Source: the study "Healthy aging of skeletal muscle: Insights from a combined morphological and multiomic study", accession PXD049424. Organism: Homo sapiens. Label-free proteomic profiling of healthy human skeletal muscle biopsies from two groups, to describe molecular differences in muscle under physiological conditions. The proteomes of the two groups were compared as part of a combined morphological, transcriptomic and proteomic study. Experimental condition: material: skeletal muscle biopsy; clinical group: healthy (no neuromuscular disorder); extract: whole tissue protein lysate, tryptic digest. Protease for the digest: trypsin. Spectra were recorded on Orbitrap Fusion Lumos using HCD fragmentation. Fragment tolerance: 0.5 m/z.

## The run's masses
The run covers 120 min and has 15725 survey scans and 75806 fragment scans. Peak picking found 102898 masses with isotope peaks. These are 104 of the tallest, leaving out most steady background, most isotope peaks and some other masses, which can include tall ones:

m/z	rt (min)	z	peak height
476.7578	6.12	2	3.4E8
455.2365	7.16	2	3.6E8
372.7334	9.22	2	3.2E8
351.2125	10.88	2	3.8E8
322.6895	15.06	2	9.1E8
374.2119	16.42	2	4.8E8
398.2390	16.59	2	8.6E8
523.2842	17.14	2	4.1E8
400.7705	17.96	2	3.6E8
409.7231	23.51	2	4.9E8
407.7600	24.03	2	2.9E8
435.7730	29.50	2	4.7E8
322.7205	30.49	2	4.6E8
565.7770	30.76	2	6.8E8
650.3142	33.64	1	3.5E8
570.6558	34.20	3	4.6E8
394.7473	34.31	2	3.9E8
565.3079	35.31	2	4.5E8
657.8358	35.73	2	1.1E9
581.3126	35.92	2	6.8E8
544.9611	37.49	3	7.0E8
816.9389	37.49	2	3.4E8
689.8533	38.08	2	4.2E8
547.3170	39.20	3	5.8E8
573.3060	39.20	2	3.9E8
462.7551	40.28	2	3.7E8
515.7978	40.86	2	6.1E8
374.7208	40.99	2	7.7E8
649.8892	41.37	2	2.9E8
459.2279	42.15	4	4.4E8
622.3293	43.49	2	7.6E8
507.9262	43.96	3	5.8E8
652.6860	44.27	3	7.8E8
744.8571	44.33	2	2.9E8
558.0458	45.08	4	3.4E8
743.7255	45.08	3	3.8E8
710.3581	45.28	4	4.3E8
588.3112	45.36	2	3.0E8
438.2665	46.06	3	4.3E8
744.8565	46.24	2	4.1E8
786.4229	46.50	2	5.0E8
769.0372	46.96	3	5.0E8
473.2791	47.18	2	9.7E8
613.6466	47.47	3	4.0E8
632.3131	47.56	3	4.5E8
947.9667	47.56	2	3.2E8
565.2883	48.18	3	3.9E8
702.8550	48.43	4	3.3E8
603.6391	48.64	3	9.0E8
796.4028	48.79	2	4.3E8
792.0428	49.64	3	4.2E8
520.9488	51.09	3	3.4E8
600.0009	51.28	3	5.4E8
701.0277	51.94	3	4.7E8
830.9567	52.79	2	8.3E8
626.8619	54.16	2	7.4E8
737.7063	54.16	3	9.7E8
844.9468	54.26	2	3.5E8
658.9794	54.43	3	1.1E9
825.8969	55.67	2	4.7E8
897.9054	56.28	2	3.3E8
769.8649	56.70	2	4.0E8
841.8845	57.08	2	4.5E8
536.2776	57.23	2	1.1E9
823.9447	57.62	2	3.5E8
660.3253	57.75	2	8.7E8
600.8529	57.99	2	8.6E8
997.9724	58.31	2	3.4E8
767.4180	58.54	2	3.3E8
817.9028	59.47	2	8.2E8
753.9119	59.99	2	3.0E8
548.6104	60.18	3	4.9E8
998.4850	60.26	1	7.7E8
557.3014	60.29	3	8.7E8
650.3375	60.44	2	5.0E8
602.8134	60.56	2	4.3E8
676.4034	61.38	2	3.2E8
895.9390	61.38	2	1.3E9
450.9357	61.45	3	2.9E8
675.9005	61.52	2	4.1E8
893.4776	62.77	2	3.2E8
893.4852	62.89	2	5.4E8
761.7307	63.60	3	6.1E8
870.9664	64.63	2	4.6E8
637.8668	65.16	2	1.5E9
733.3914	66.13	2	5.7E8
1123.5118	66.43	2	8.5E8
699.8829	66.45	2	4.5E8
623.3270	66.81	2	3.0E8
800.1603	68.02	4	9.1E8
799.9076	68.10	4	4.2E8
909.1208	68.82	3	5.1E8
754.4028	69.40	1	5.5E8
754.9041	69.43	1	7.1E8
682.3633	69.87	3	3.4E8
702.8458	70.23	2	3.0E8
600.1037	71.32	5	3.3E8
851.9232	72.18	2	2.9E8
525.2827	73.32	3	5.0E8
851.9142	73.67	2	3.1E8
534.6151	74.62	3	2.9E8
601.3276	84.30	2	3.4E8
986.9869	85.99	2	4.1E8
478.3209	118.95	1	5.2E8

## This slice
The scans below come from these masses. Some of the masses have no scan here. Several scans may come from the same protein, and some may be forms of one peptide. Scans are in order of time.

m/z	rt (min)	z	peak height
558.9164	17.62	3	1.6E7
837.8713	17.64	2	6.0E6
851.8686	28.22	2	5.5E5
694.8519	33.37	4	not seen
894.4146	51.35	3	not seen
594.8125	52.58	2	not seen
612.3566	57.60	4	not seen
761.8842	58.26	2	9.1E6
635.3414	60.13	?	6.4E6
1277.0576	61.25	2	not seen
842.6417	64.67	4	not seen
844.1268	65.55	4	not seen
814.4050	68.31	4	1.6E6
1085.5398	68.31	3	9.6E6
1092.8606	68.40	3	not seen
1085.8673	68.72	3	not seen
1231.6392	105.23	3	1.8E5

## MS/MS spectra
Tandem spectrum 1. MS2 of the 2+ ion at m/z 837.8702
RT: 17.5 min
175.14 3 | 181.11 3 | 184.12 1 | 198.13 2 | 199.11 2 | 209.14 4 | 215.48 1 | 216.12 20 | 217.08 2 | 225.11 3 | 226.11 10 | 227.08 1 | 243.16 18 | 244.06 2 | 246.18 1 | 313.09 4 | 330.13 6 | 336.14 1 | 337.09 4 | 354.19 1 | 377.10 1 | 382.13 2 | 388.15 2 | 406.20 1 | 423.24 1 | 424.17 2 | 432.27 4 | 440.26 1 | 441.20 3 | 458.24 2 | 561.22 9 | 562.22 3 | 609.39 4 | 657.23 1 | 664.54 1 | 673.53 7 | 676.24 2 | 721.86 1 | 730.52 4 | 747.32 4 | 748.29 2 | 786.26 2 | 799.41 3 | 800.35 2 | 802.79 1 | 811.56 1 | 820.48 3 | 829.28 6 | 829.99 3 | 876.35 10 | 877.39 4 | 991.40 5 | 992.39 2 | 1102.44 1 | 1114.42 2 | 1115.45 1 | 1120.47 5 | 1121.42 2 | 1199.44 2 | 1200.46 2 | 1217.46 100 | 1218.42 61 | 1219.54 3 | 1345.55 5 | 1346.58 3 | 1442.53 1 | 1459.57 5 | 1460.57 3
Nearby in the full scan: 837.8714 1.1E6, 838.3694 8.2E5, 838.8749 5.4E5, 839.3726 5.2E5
Peak identities:
  175.14 y1
  246.18 y2
  432.27 y3
  561.22 y4
  676.24 y5
  747.32 y6
  876.35 y7
  991.40 y8
  1120.47 y9
  1217.46 y10
  609.39 y10^2+
  1345.55 y11
  673.53 y11^2+
  1459.57 y12
  730.52 y12^2+
  216.12 b2
  330.13 b3
  458.24 b4
  799.41 b7
  1114.42 b10
  1200.46 y10-NH3
  198.13 b2-H2O
  199.11 b2-NH3
  313.09 b3-NH3
  441.20 b4-NH3
  562.22 y4 13C
  748.29 y6 13C
  877.39 y7 13C
  992.39 y8 13C
  1115.45 b10 13C
  1121.42 y9 13C
  1218.42 y10 13C
  1346.58 y11 13C
  1460.57 y12 13C
Putative IDs: {"SQNKPEDEADEWAR": "high, 99%"}

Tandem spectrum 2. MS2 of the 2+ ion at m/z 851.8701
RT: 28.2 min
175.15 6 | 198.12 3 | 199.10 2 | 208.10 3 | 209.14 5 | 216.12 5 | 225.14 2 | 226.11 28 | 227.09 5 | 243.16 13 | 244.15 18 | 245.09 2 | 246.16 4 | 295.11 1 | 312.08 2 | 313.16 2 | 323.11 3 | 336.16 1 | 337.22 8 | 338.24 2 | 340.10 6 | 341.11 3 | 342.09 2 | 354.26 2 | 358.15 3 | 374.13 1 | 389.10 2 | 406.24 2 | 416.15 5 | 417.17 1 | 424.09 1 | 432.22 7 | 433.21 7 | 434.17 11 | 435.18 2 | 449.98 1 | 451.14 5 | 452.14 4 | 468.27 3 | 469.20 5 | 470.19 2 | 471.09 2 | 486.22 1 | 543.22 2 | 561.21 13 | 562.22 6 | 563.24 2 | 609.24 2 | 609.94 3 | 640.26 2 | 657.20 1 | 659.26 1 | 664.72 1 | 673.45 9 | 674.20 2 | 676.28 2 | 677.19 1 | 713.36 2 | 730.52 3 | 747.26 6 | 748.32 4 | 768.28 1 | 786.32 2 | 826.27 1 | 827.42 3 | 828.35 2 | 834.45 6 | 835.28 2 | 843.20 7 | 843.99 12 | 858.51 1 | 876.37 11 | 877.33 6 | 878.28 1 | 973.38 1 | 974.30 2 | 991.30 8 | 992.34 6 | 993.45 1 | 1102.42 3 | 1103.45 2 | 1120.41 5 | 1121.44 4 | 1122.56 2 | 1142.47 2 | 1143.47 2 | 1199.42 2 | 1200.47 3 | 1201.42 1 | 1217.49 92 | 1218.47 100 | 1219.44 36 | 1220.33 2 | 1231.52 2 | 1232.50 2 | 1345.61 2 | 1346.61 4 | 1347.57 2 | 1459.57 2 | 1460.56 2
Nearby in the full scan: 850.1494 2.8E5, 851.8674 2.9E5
Relative to scan 1, the neutral mass is about 28.00 Da heavier. The peaks in common include scan 1's y6, y7, y8, y9, y10, y10^2+, y11 and y11^2+. Moved by the same mass: that scan's b2 to 244.15, b3 to 358.15, b7 to 827.42.
Peak identities:
  175.15 y1
  246.16 y2
  432.22 y3
  561.21 y4
  676.28 y5
  747.26 y6
  876.37 y7
  991.30 y8
  1120.41 y9
  1217.49 y10
  609.24 y10^2+
  1345.61 y11
  673.45 y11^2+
  244.15 b2
  358.15 b3
  827.42 b7
  1102.42 y9-H2O
  1199.42 y10-H2O
  1200.47 y10-NH3
  226.11 b2-H2O
  340.10 b3-H2O
  468.27 b4-H2O
  469.20 b4-NH3
  216.12 a2
  470.19 b4-NH3 13C
  562.22 y4 13C
  828.35 b7 13C
  877.33 y7 13C
  992.34 y8 13C
  1201.42 y10-NH3 13C
Putative IDs: {"[Formyl]-SQNKPEDEADEWAR": "medium, 75%", "S[Formyl]QNKPEDEADEWAR": "very low, 10%"}
The fragments leave the site open.

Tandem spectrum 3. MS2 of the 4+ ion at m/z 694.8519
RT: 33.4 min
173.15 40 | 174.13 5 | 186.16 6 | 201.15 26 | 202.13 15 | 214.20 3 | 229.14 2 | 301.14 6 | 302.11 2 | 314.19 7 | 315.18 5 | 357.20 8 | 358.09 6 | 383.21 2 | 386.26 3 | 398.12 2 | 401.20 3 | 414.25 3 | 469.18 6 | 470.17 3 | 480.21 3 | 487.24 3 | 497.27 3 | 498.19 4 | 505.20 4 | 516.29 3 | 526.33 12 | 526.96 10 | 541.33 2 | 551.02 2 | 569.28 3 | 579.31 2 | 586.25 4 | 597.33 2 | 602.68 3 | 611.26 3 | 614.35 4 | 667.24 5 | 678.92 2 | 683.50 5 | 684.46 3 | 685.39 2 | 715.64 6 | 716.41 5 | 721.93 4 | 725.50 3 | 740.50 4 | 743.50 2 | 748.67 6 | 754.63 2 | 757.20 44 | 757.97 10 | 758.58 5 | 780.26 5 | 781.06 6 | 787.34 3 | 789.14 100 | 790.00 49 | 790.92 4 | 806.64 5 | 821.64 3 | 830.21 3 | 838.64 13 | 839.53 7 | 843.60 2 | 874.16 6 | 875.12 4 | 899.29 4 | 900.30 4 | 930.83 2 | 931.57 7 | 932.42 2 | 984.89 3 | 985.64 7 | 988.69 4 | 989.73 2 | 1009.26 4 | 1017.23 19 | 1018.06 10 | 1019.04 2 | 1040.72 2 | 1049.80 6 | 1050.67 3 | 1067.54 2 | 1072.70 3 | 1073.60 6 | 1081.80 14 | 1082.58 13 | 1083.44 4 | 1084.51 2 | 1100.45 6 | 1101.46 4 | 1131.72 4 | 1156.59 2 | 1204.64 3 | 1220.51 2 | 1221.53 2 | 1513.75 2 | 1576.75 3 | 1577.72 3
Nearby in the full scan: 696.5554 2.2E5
Peak identities:
  357.20 y3
  683.50 y6
  1067.54 y9
  1204.64 y10
  740.50 y12^2+
  1576.75 y13
  789.14 y13^2+
  526.33 y13^3+
  838.64 y14^2+
  1017.23 y18^2+
  1081.80 y19^2+
  201.15 b2
  314.19 b3
  401.20 b4
  614.35 b6
  743.50 b7
  1100.45 b11
  569.28 y5-NH3
  383.21 b4-H2O
  497.27 b5-H2O
  597.33 b6-NH3
  173.15 a2
  684.46 y6 13C
  1101.46 b11 13C
Putative IDs: {"SLLSNVEGDNAVPM[Oxidation]QHNNRPTQPLK picked at isotope +1": "medium, 80%", "SLLSNVEGDN[Deamidated]AVPM[Oxidation]QHNNRPTQPLK": "very low, 5%"}

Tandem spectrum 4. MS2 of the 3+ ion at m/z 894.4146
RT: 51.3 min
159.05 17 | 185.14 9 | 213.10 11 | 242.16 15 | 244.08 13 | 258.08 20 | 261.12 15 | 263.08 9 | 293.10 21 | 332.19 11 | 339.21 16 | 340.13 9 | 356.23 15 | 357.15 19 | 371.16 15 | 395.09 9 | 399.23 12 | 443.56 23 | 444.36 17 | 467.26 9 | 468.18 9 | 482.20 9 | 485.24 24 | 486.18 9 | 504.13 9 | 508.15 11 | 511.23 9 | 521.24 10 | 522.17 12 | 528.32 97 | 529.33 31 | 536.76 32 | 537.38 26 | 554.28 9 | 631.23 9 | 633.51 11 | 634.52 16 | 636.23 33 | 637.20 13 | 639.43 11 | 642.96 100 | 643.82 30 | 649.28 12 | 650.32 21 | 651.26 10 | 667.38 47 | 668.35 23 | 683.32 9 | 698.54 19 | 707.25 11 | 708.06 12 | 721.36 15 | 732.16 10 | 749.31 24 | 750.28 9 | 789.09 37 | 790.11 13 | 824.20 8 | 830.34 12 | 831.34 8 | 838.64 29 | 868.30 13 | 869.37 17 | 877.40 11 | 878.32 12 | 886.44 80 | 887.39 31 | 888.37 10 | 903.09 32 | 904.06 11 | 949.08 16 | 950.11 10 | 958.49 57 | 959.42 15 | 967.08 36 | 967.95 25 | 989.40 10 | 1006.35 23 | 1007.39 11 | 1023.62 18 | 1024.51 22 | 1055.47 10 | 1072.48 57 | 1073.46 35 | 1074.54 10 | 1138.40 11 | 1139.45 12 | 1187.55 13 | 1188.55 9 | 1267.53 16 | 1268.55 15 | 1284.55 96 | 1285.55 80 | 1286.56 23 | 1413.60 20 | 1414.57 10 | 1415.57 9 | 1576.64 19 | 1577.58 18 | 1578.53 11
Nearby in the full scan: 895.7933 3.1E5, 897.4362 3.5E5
Peak identities:
  261.12 y2
  332.19 y3
  886.44 y8
  1072.48 y9
  536.76 y9^2+
  1187.55 y10
  1284.55 y11
  642.96 y11^2+
  1413.60 y12
  707.25 y12^2+
  1576.64 y13
  789.09 y13^2+
  838.64 y14^2+
  903.09 y15^2+
  967.08 y16^2+
  1023.62 y17^2+
  242.16 b2
  356.23 b3
  485.24 b4
  636.23 b5
  749.31 b6
  877.40 b7
  1006.35 b8
  244.08 y2-NH3
  869.37 y8-NH3
  1055.47 y9-NH3
  339.21 b3-NH3
  467.26 b4-H2O
  468.18 b4-NH3
  989.40 b8-NH3
  721.36 a6
  159.05 W immonium
  486.18 b4 13C
  637.20 b5 13C
  750.28 b6 13C
  887.39 y8 13C
  1007.39 b8 13C
  1073.46 y9 13C
  1188.55 y10 13C
  1285.55 y11 13C
  1414.57 y12 13C
  1577.58 y13 13C
Putative IDs: {"KLNEC[Trioxidation]LQEVYEPDWPGRDEANK": "fairly high, 90%"}

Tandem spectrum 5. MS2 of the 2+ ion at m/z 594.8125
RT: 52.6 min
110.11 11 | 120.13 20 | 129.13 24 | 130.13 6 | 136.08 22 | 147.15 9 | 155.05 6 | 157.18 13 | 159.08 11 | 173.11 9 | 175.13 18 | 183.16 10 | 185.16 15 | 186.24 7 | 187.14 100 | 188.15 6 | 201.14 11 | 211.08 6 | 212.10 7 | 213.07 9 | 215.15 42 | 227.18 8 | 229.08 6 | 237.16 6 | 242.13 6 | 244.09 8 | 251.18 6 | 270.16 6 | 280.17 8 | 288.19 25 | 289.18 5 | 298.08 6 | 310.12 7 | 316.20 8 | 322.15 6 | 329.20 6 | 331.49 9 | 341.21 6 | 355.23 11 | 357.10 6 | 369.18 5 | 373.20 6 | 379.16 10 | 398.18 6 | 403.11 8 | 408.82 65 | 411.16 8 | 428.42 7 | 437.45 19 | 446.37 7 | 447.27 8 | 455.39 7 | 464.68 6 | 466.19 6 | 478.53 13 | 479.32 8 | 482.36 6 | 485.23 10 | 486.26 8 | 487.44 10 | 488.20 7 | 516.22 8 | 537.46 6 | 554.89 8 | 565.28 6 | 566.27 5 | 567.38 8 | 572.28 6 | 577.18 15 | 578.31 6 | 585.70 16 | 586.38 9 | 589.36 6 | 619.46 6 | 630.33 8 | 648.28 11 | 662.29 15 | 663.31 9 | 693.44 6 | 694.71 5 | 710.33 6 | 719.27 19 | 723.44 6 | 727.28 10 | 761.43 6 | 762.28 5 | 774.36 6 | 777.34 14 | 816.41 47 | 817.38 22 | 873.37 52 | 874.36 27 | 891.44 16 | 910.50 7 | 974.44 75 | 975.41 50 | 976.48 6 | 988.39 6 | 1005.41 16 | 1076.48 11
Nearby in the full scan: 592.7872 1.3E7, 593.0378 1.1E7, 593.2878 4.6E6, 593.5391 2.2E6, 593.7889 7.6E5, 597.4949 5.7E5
Peak identities:
  175.13 y1
  322.15 y2
  379.16 y3
  565.28 y4
  662.29 y5
  719.27 y6
  816.41 y7
  408.82 y7^2+
  873.37 y8
  437.45 y8^2+
  974.44 y9
  215.15 b2
  316.20 b3
  373.20 b4
  298.08 b3-H2O
  355.23 b4-H2O
  187.14 a2
  288.19 a3
  585.70 parent-H2O^2+
  120.13 F immonium
  159.08 W immonium
  817.38 y7 13C
  874.36 y8 13C
  975.41 y9 13C
Putative IDs: {"TLTGPGPWGFR": "high, 99%"}

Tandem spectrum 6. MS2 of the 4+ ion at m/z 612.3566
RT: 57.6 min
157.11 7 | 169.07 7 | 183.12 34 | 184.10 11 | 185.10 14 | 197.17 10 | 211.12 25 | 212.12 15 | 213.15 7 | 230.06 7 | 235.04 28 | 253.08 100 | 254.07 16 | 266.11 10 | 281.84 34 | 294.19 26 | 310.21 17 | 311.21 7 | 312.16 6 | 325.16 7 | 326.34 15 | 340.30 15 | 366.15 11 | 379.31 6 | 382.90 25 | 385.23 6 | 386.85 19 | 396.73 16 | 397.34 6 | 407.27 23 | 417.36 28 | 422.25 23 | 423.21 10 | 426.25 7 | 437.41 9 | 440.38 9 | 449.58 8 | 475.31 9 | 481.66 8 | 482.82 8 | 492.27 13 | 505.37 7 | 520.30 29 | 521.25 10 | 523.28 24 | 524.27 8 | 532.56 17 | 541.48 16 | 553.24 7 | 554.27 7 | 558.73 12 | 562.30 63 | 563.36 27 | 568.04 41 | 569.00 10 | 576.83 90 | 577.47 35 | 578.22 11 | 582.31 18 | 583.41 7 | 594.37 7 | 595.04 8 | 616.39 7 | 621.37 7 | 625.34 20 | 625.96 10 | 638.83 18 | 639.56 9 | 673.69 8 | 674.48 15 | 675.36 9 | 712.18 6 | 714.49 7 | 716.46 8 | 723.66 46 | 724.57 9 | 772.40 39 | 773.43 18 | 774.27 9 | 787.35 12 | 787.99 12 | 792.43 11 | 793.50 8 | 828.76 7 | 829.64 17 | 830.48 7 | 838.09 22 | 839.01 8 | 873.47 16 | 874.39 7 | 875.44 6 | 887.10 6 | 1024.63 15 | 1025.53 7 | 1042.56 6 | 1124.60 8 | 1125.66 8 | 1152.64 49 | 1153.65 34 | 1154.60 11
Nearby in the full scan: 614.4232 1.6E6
Peak identities:
  253.08 y2
  366.15 y3
  562.30 y5
  281.84 y5^2+
  772.40 y7
  386.85 y7^2+
  873.47 y8
  437.41 y8^2+
  582.31 b5
  340.30 b6^2+
  792.43 b7
  396.73 b7^2+
  440.38 b8^2+
  541.48 b10^2+
  1152.64 b11
  576.83 b11^2+
  625.34 b12^2+
  723.66 b14^2+
  838.09 b16^2+
  568.04 b11-H2O^2+
  235.04 y2-H2O or b4^2+
  787.35 b15^2+ or y22^3+
  563.36 y5 13C
  583.41 b5 13C
  773.43 y7 13C
  874.39 y8 13C
  1153.65 b11 13C
Putative IDs: {"SKRPIPISTTAPPVQTPLPVIPH": "fairly high, 90%"}

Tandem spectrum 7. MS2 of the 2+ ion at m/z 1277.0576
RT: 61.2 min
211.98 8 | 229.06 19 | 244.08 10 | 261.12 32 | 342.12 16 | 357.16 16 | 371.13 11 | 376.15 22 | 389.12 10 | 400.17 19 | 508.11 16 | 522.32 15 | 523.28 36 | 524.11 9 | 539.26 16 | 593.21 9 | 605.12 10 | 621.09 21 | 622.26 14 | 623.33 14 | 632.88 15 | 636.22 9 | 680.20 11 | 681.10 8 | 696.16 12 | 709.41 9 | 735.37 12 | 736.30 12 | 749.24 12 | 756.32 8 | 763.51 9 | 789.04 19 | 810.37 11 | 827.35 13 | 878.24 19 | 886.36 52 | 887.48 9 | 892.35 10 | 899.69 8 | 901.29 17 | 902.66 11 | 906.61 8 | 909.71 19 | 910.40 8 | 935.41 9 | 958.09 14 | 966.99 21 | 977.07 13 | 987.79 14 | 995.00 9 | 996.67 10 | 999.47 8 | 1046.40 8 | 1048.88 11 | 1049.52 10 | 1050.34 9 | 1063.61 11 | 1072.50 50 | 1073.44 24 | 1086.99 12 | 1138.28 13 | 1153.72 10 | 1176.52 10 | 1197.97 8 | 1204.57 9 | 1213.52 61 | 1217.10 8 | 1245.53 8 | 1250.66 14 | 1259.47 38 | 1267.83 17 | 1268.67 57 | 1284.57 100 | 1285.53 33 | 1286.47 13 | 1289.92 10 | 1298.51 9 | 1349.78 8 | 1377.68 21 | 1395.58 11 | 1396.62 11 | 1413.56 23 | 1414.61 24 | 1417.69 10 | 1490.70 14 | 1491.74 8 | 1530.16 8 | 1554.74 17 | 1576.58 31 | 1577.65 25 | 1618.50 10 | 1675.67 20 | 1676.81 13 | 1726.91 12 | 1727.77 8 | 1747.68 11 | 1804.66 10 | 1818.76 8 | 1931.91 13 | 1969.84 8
Relative to scan 4, the neutral mass is about 128.12 Da lighter. Shared peaks include scan 4's y2, y8, y9, y11, y12, y13, y13^2+ and y16^2+. Shifted by that mass: scan 4's b4 to 357.16 (b3 here), b5 to 508.11 (b4 here), b6 to 621.09 (b5 here), b7 to 749.24 (b6 here), b8 to 878.24 (b7 here).
Peak identities:
  261.12 y2
  886.36 y8
  1072.50 y9
  1284.57 y11
  1413.56 y12
  1576.58 y13
  789.04 y13^2+
  1675.67 y14
  966.99 y16^2+
  357.16 b3
  508.11 b4
  621.09 b5
  749.24 b6
  878.24 b7
  244.08 y2-NH3
  1395.58 y12-H2O
  1747.68 b14-NH3
  593.21 a5
  1804.66 y15 or b15-NH3
  1267.83 parent-H2O^2+
  887.48 y8 13C
  1073.44 y9 13C
  1285.53 y11 13C
  1396.62 y12-H2O 13C
  1414.61 y12 13C
  1577.65 y13 13C
  1676.81 y14 13C
Putative IDs: {"LNEC[Trioxidation]LQEVYEPDWPGRDEANK": "fairly high, 90%"}

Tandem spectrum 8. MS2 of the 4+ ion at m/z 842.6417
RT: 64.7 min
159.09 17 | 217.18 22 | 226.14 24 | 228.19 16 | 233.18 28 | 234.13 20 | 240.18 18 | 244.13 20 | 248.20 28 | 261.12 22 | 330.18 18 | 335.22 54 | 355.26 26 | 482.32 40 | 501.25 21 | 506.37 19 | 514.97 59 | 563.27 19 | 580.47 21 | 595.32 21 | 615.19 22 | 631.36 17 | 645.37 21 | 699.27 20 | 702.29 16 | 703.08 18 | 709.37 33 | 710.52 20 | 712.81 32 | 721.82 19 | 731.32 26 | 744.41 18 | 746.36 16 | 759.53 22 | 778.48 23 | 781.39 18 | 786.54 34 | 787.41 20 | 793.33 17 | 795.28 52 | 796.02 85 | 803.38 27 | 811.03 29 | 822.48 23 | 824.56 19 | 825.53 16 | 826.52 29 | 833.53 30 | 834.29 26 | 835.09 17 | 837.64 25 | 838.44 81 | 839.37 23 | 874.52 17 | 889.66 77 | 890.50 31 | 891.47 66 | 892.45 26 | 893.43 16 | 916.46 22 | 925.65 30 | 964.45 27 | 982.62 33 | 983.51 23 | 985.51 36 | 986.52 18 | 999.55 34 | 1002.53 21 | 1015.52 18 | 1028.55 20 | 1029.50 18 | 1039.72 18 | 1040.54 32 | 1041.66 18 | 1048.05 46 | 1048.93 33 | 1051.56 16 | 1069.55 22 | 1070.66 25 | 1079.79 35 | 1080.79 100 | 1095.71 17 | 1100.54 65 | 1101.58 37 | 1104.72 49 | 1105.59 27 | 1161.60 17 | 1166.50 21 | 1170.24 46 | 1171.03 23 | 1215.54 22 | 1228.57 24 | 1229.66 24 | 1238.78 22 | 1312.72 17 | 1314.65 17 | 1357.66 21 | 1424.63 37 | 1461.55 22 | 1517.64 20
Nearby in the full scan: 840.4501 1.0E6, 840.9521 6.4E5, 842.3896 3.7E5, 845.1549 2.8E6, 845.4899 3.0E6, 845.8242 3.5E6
Peak identities:
  248.20 y2
  335.22 y3
  482.32 y4
  595.32 y5
  709.37 y6
  822.48 y7
  985.51 y8
  1100.54 y9
  1228.57 y10
  1357.66 y11
  1517.64 y12
  759.53 y12^2+
  889.66 y14^2+
  982.62 y16^2+
  1104.72 y18^2+
  1170.24 y19^2+
  1238.78 y20^2+
  1048.05 y26^3+
  226.14 b2
  631.36 b6
  744.41 b7
  891.47 b8
  1028.55 b9
  514.97 b9^2+
  580.47 b10^2+
  702.29 b12^2+
  795.28 b14^2+
  925.65 b16^2+
  786.54 b14-H2O^2+
  916.46 b16-H2O^2+
  355.26 y6^2+ or b3-H2O
  710.52 y6 13C
  892.45 b8 13C
  986.52 y8 13C
  1101.58 y9 13C
Putative IDs: {"KPFGNSLFHMEDGEPYC[Carbamidomethyl]EKDYINLFSTK picked at isotope +1": "fairly high, 85%"}

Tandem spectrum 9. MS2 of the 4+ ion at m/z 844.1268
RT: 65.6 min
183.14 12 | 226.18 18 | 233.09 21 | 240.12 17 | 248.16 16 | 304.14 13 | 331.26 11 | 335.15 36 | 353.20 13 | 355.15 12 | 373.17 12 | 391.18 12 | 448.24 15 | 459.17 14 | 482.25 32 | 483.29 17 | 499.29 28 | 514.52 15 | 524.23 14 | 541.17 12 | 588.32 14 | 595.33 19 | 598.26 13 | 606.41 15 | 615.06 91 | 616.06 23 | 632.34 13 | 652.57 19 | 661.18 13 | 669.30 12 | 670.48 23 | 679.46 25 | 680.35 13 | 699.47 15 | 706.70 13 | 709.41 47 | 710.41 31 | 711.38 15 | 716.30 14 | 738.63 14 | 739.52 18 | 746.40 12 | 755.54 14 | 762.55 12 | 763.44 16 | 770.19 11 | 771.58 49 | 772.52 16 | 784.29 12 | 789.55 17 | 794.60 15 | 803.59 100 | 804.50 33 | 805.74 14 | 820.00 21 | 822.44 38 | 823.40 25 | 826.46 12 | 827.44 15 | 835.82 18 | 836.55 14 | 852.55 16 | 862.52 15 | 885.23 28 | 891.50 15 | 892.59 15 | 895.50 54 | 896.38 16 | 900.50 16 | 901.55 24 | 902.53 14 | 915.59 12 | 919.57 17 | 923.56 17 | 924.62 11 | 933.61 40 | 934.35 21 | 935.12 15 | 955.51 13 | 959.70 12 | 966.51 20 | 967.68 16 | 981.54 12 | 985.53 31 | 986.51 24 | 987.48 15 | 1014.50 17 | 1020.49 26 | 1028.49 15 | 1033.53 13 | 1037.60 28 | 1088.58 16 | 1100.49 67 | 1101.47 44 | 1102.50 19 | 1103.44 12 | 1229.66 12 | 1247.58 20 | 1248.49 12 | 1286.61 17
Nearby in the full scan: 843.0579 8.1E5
Peak identities:
  248.16 y2
  335.15 y3
  482.25 y4
  595.33 y5
  709.41 y6
  822.44 y7
  985.53 y8
  1100.49 y9
  615.06 y10^2+
  679.46 y11^2+
  836.55 y13^2+
  226.18 b2
  373.17 b3
  891.50 b8
  1028.49 b9
  588.32 b10^2+
  803.59 b14^2+
  933.61 b16^2+
  1286.61 b11-H2O
  355.15 b3-H2O or y6^2+
  823.40 y7 13C
  986.51 y8 13C
  1101.47 y9 13C
Putative IDs: {"KPFGNSLFHM[Oxidation]EDGEPYC[Trioxidation]EKDYINLFSTK": "fairly high, 85%"}

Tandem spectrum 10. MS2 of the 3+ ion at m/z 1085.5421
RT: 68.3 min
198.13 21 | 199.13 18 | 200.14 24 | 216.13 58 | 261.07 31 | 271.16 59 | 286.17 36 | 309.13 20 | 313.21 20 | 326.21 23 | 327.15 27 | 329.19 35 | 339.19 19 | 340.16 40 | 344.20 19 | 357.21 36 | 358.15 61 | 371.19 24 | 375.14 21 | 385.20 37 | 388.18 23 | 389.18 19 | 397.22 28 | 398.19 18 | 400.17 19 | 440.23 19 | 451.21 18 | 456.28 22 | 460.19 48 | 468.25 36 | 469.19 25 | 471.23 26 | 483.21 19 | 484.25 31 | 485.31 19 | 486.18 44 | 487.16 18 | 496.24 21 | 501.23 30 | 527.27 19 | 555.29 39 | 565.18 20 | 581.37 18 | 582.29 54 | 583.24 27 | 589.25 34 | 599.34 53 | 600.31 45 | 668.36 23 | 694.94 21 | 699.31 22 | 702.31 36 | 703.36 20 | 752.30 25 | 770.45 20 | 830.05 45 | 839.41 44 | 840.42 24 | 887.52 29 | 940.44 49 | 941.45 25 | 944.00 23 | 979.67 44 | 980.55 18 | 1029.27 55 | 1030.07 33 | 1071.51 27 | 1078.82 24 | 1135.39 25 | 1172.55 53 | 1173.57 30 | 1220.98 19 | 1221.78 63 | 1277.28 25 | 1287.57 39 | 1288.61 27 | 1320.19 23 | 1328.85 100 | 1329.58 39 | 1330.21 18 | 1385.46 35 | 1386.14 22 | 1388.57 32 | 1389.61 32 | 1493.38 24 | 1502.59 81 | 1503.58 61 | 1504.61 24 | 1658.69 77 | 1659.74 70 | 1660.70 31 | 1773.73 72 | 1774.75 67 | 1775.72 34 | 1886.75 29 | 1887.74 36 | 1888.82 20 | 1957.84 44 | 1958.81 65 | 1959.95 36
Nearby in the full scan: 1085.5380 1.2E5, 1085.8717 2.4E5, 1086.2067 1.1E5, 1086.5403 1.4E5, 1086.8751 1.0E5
Peak identities:
  261.07 y2
  389.18 y3
  460.19 y4
  589.25 y5
  702.31 y6
  839.41 y7
  940.44 y8
  1071.51 y9
  1172.55 y10
  1287.57 y11
  1388.57 y12
  694.94 y12^2+
  1502.59 y13
  752.30 y13^2+
  1658.69 y15
  830.05 y15^2+
  1773.73 y16
  887.52 y16^2+
  1886.75 y17
  944.00 y17^2+
  1957.84 y18
  979.67 y18^2+
  1029.27 y19^2+
  1135.39 y21^2+
  1220.98 y23^2+
  1328.85 y25^2+
  1385.46 y26^2+
  271.16 b3
  358.15 b4
  486.18 b5
  599.34 b6
  1277.28 b25^2+
  371.19 y3-H2O
  340.16 b4-H2O
  582.29 b6-NH3
  668.36 b7-H2O
  487.16 b5 13C
  583.24 b6-NH3 13C
  703.36 y6 13C
  840.42 y7 13C
  941.45 y8 13C
  1173.57 y10 13C
  1288.61 y11 13C
  1503.58 y13 13C
  1659.74 y15 13C
  1774.75 y16 13C
  1887.74 y17 13C
  1958.81 y18 13C
Putative IDs: {"AAQSQLSQGDLVVAIDGVNTDTMTHLEAQNK": "high, 99%"}

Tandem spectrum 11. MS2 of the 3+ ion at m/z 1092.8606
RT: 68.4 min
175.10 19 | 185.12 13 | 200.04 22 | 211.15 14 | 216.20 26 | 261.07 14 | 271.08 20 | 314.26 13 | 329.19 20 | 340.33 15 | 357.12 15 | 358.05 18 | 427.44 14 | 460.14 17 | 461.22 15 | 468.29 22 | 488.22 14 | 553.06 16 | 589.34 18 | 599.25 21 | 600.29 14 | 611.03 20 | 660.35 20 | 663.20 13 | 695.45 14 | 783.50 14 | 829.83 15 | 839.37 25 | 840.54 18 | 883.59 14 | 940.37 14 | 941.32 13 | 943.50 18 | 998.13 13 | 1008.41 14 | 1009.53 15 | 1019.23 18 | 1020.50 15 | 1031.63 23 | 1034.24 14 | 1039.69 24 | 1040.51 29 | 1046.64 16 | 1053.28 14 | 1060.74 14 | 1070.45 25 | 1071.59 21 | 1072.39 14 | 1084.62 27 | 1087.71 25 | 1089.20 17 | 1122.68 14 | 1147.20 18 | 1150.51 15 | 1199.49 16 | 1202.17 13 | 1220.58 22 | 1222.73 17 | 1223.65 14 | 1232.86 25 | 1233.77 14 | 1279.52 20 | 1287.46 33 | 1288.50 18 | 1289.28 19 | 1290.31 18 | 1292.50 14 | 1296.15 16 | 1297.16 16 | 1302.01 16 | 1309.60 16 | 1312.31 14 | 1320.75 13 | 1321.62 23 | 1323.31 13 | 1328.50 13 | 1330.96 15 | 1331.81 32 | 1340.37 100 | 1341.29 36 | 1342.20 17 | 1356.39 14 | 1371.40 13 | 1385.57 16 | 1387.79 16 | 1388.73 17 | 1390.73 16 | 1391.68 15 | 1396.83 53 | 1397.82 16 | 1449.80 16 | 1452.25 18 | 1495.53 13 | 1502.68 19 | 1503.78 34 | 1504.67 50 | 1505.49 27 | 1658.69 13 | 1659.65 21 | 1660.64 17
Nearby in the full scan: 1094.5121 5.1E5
Against scan 10, this peptide measures about 21.96 Da heavier. Shared peaks include that scan's y4, y5, y7, y8, y11, y12, y13 and y15.
Peak identities:
  261.07 y2
  460.14 y4
  589.34 y5
  839.37 y7
  940.37 y8
  1287.46 y11
  1388.73 y12
  1502.68 y13
  1658.69 y15
  1296.15 y24^2+
  271.08 b3
  358.05 b4
  599.25 b6
  1008.41 b10
  1220.58 b12
  1390.73 b14
  1503.78 y28^2+ or b15
  1288.50 y11 13C
  1391.68 b14 13C
Putative IDs: {"AAQSQLSQGDLVVAIDGVNTDTMTHLEAQNK with a sodium ion in place of a proton (+21.982 Da); the site is not settled": "fairly high, 90%"}

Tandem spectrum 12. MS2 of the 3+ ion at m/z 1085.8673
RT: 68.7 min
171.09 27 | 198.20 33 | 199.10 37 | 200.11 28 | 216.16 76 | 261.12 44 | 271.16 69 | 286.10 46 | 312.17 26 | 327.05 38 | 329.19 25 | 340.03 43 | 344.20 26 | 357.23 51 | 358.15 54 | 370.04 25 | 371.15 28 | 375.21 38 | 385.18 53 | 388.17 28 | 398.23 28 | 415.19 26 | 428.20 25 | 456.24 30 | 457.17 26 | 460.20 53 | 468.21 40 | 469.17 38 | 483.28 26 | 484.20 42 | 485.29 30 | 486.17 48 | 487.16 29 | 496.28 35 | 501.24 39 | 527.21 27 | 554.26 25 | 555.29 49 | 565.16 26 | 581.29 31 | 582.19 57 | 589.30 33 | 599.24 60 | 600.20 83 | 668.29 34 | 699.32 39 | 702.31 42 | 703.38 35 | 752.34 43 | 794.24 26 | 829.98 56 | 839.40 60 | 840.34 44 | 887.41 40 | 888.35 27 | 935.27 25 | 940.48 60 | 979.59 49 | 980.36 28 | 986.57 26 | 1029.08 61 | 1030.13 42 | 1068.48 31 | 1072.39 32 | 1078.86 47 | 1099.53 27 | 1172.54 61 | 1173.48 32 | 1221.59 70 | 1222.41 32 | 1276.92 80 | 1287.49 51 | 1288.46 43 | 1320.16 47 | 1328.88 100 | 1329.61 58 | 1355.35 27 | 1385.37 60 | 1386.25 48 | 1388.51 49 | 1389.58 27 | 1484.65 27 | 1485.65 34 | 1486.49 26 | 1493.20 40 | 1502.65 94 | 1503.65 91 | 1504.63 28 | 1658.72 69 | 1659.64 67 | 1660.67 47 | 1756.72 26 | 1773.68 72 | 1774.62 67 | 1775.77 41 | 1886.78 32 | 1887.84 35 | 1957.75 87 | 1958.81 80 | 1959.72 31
Peak identities:
  261.12 y2
  460.20 y4
  589.30 y5
  702.31 y6
  839.40 y7
  940.48 y8
  1172.54 y10
  1287.49 y11
  1388.51 y12
  1502.65 y13
  1658.72 y15
  829.98 y15^2+
  1773.68 y16
  887.41 y16^2+
  1886.78 y17
  1957.75 y18
  979.59 y18^2+
  1029.08 y19^2+
  1221.59 y23^2+
  1328.88 y25^2+
  1385.37 y26^2+
  1493.20 y28^2+
  271.16 b3
  358.15 b4
  486.17 b5
  599.24 b6
  986.57 b10
  1099.53 b11
  371.15 y3-H2O
  1484.65 y13-H2O
  1756.72 y16-NH3
  468.21 b5-H2O
  581.29 b6-H2O
  668.29 b7-H2O
  1173.48 y10 13C
  1288.46 y11 13C
  1389.58 y12 13C
  1503.65 y13 13C
  1659.64 y15 13C
  1774.62 y16 13C
  1887.84 y17 13C
  1958.81 y18 13C
Putative IDs: {"AAQSQLSQGDLVVAIDGVNTDTMTHLEAQNK picked at isotope +1": "medium, 65%", "AAQSQLSQGDLVVAIDGVN[Deamidated]TDTMTHLEAQNK": "very low, 10%"}

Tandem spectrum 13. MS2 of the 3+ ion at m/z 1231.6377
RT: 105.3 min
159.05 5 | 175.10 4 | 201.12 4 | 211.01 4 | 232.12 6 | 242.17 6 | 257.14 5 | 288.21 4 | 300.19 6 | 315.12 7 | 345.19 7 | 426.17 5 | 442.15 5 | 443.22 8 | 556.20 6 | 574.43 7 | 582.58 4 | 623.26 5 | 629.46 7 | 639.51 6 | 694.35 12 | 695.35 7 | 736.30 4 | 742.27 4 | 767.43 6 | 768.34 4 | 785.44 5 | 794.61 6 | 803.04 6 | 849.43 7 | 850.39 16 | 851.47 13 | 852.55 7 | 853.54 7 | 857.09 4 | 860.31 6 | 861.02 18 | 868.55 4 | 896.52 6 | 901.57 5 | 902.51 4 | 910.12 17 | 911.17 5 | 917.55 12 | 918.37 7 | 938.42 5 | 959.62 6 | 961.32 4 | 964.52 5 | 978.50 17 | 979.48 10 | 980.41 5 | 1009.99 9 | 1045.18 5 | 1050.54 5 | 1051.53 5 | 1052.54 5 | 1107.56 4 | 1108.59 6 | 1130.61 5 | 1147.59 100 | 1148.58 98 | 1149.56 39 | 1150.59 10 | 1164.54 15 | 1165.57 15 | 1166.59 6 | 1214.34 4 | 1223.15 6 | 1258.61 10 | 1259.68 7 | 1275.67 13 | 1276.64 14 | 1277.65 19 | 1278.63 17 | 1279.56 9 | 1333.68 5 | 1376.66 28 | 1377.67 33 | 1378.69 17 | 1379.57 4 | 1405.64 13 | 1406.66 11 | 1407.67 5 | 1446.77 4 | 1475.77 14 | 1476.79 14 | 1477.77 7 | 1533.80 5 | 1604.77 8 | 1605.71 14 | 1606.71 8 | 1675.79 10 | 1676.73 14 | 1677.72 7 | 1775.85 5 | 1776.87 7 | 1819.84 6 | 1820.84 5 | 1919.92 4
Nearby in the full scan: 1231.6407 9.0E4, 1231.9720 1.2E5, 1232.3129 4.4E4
Peak identities:
  175.10 y1
  232.12 y2
  345.19 y3
  694.35 y6
  850.39 y8
  1050.54 y10
  1147.59 y11
  1275.67 y12
  1376.66 y13
  1475.77 y14
  1675.79 y16
  736.30 b6
  849.43 b7
  978.50 b8
  1164.54 b9
  1277.65 b10
  639.51 b10^2+
  1405.64 b11
  1533.80 b12
  767.43 b12^2+
  910.12 b15^2+
  959.62 b16^2+
  1130.61 y11-NH3
  1258.61 y12-NH3
  1377.67 a11
  1604.77 y15 or b13
  159.05 W immonium
  695.35 y6 13C
  979.48 b8 13C
  1278.63 b10 13C
  1406.66 b11 13C
  1476.79 y14 13C
Putative IDs: {"LIHEQDLEWLQQADVVVAEVTQPSLGVGYELGR picked at isotope +1": "low, 50%", "LIHEQDLEWLQQADVVVAEVTQ[Deamidated]PSLGVGYELGR": "very low, 15%"}

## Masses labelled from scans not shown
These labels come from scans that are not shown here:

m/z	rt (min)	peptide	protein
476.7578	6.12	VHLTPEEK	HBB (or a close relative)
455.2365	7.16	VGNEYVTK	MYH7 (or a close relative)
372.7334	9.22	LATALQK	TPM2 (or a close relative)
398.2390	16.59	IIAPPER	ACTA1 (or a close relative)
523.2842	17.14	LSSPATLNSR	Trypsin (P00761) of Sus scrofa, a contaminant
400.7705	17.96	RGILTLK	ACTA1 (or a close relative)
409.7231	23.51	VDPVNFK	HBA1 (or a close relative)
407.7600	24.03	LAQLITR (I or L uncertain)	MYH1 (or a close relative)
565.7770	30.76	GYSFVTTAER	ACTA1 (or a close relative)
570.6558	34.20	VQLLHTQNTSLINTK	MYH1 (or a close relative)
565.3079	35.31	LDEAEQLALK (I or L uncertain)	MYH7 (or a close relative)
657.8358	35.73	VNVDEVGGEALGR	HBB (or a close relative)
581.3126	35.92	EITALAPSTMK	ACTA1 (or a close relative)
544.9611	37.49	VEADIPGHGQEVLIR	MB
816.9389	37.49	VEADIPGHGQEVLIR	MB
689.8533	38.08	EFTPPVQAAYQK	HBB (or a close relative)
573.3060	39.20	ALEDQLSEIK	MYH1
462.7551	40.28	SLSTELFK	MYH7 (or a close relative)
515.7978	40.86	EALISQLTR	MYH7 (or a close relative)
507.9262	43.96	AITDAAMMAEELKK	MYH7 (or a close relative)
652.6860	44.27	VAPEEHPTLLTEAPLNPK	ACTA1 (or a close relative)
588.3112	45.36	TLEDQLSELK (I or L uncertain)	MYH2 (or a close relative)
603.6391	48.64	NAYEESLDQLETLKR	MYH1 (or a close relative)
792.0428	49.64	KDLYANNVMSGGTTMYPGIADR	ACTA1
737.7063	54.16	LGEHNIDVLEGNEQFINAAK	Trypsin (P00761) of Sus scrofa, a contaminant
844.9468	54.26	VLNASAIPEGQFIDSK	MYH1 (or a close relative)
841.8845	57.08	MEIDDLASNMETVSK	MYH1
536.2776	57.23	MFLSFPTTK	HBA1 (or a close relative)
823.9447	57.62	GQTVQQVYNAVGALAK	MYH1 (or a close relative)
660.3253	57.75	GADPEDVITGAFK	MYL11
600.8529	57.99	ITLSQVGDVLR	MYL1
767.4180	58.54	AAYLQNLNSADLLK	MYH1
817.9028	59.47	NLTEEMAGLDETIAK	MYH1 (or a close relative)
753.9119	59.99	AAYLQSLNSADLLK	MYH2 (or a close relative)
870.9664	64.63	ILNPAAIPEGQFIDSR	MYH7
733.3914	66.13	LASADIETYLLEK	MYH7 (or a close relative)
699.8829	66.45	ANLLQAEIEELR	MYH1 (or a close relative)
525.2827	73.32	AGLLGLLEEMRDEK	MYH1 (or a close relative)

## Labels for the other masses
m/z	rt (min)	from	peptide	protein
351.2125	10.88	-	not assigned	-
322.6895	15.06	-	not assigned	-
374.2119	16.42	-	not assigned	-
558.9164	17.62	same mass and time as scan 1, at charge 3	SQNKPEDEADEWAR	LDB3
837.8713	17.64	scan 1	SQNKPEDEADEWAR	LDB3
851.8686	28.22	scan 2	[Formyl]-SQNKPEDEADEWAR (site uncertain)	LDB3
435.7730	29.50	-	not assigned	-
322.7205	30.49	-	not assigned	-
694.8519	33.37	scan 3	SLLSNVEGDNAVPM[Oxidation]QHNNRPTQPLK picked at isotope +1 (modification uncertain)	CA1
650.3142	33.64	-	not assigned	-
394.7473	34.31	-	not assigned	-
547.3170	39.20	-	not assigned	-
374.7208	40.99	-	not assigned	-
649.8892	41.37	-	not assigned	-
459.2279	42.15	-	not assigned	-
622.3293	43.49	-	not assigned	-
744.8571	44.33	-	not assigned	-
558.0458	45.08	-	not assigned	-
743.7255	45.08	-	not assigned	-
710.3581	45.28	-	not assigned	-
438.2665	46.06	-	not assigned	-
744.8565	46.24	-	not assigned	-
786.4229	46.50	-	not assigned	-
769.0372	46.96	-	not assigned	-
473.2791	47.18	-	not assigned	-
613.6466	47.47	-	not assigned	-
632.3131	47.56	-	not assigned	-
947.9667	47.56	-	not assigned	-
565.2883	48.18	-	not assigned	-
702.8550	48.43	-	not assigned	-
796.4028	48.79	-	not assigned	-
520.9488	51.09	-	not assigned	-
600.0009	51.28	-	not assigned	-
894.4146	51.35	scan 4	KLNEC[Trioxidation]LQEVYEPDWPGRDEANK	BIN1
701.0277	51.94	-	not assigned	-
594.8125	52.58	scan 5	TLTGPGPWGFR	LDB3
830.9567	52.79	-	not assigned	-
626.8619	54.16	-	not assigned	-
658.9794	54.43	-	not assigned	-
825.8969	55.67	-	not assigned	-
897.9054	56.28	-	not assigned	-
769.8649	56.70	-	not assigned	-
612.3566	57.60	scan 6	SKRPIPISTTAPPVQTPLPVIPH	LDB3
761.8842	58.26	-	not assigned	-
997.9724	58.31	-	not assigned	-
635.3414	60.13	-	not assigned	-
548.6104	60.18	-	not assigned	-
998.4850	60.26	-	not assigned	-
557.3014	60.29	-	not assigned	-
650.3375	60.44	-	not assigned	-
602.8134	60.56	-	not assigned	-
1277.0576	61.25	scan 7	LNEC[Trioxidation]LQEVYEPDWPGRDEANK	BIN1
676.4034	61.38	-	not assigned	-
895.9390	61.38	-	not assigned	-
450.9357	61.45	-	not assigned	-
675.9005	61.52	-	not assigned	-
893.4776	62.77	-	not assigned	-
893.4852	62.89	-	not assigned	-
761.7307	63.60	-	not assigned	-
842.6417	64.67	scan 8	KPFGNSLFHMEDGEPYC[Carbamidomethyl]EKDYINLFSTK picked at isotope +1	LDB3
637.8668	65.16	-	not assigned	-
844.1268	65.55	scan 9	KPFGNSLFHM[Oxidation]EDGEPYC[Trioxidation]EKDYINLFSTK	LDB3
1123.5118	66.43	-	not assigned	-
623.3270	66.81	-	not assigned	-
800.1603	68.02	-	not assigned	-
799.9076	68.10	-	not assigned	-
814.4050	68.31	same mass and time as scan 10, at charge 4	AAQSQLSQGDLVVAIDGVNTDTMTHLEAQNK	LDB3
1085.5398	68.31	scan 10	AAQSQLSQGDLVVAIDGVNTDTMTHLEAQNK	LDB3
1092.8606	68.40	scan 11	AAQSQLSQGDLVVAIDGVNTDTMTHLEAQNK and a sodium ion in place of a proton (+21.982 Da), position not fixed by the fragments	LDB3
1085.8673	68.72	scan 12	AAQSQLSQGDLVVAIDGVNTDTMTHLEAQNK picked at isotope +1 (uncertain)	LDB3, if the peptide is right
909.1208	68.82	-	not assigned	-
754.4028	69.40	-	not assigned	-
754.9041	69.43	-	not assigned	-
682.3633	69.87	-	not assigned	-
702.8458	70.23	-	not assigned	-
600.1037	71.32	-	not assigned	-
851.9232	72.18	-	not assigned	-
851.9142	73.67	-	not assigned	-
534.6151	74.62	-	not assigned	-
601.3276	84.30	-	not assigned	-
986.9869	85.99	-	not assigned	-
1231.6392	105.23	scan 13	LIHEQDLEWLQQADVVVAEVTQPSLGVGYELGR picked at isotope +1 (uncertain)	DNPH1, if the peptide is right
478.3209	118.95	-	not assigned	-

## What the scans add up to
- Scans 1, 2, 5, 6, 8, 9, 10 and 11: 5 peptides of LIM domain-binding protein 3 (LDB3, O75112). These scans cover residues 6-16, 38-68, 83-105, 252-265 and 641-668 of its 727 residues. Scan 12 may belong here too.
- Scans 4 and 7: 2 peptides of Myc box-dependent-interacting protein 1 (BIN1, O00499). These scans cover residues 81-102 of its 593 residues.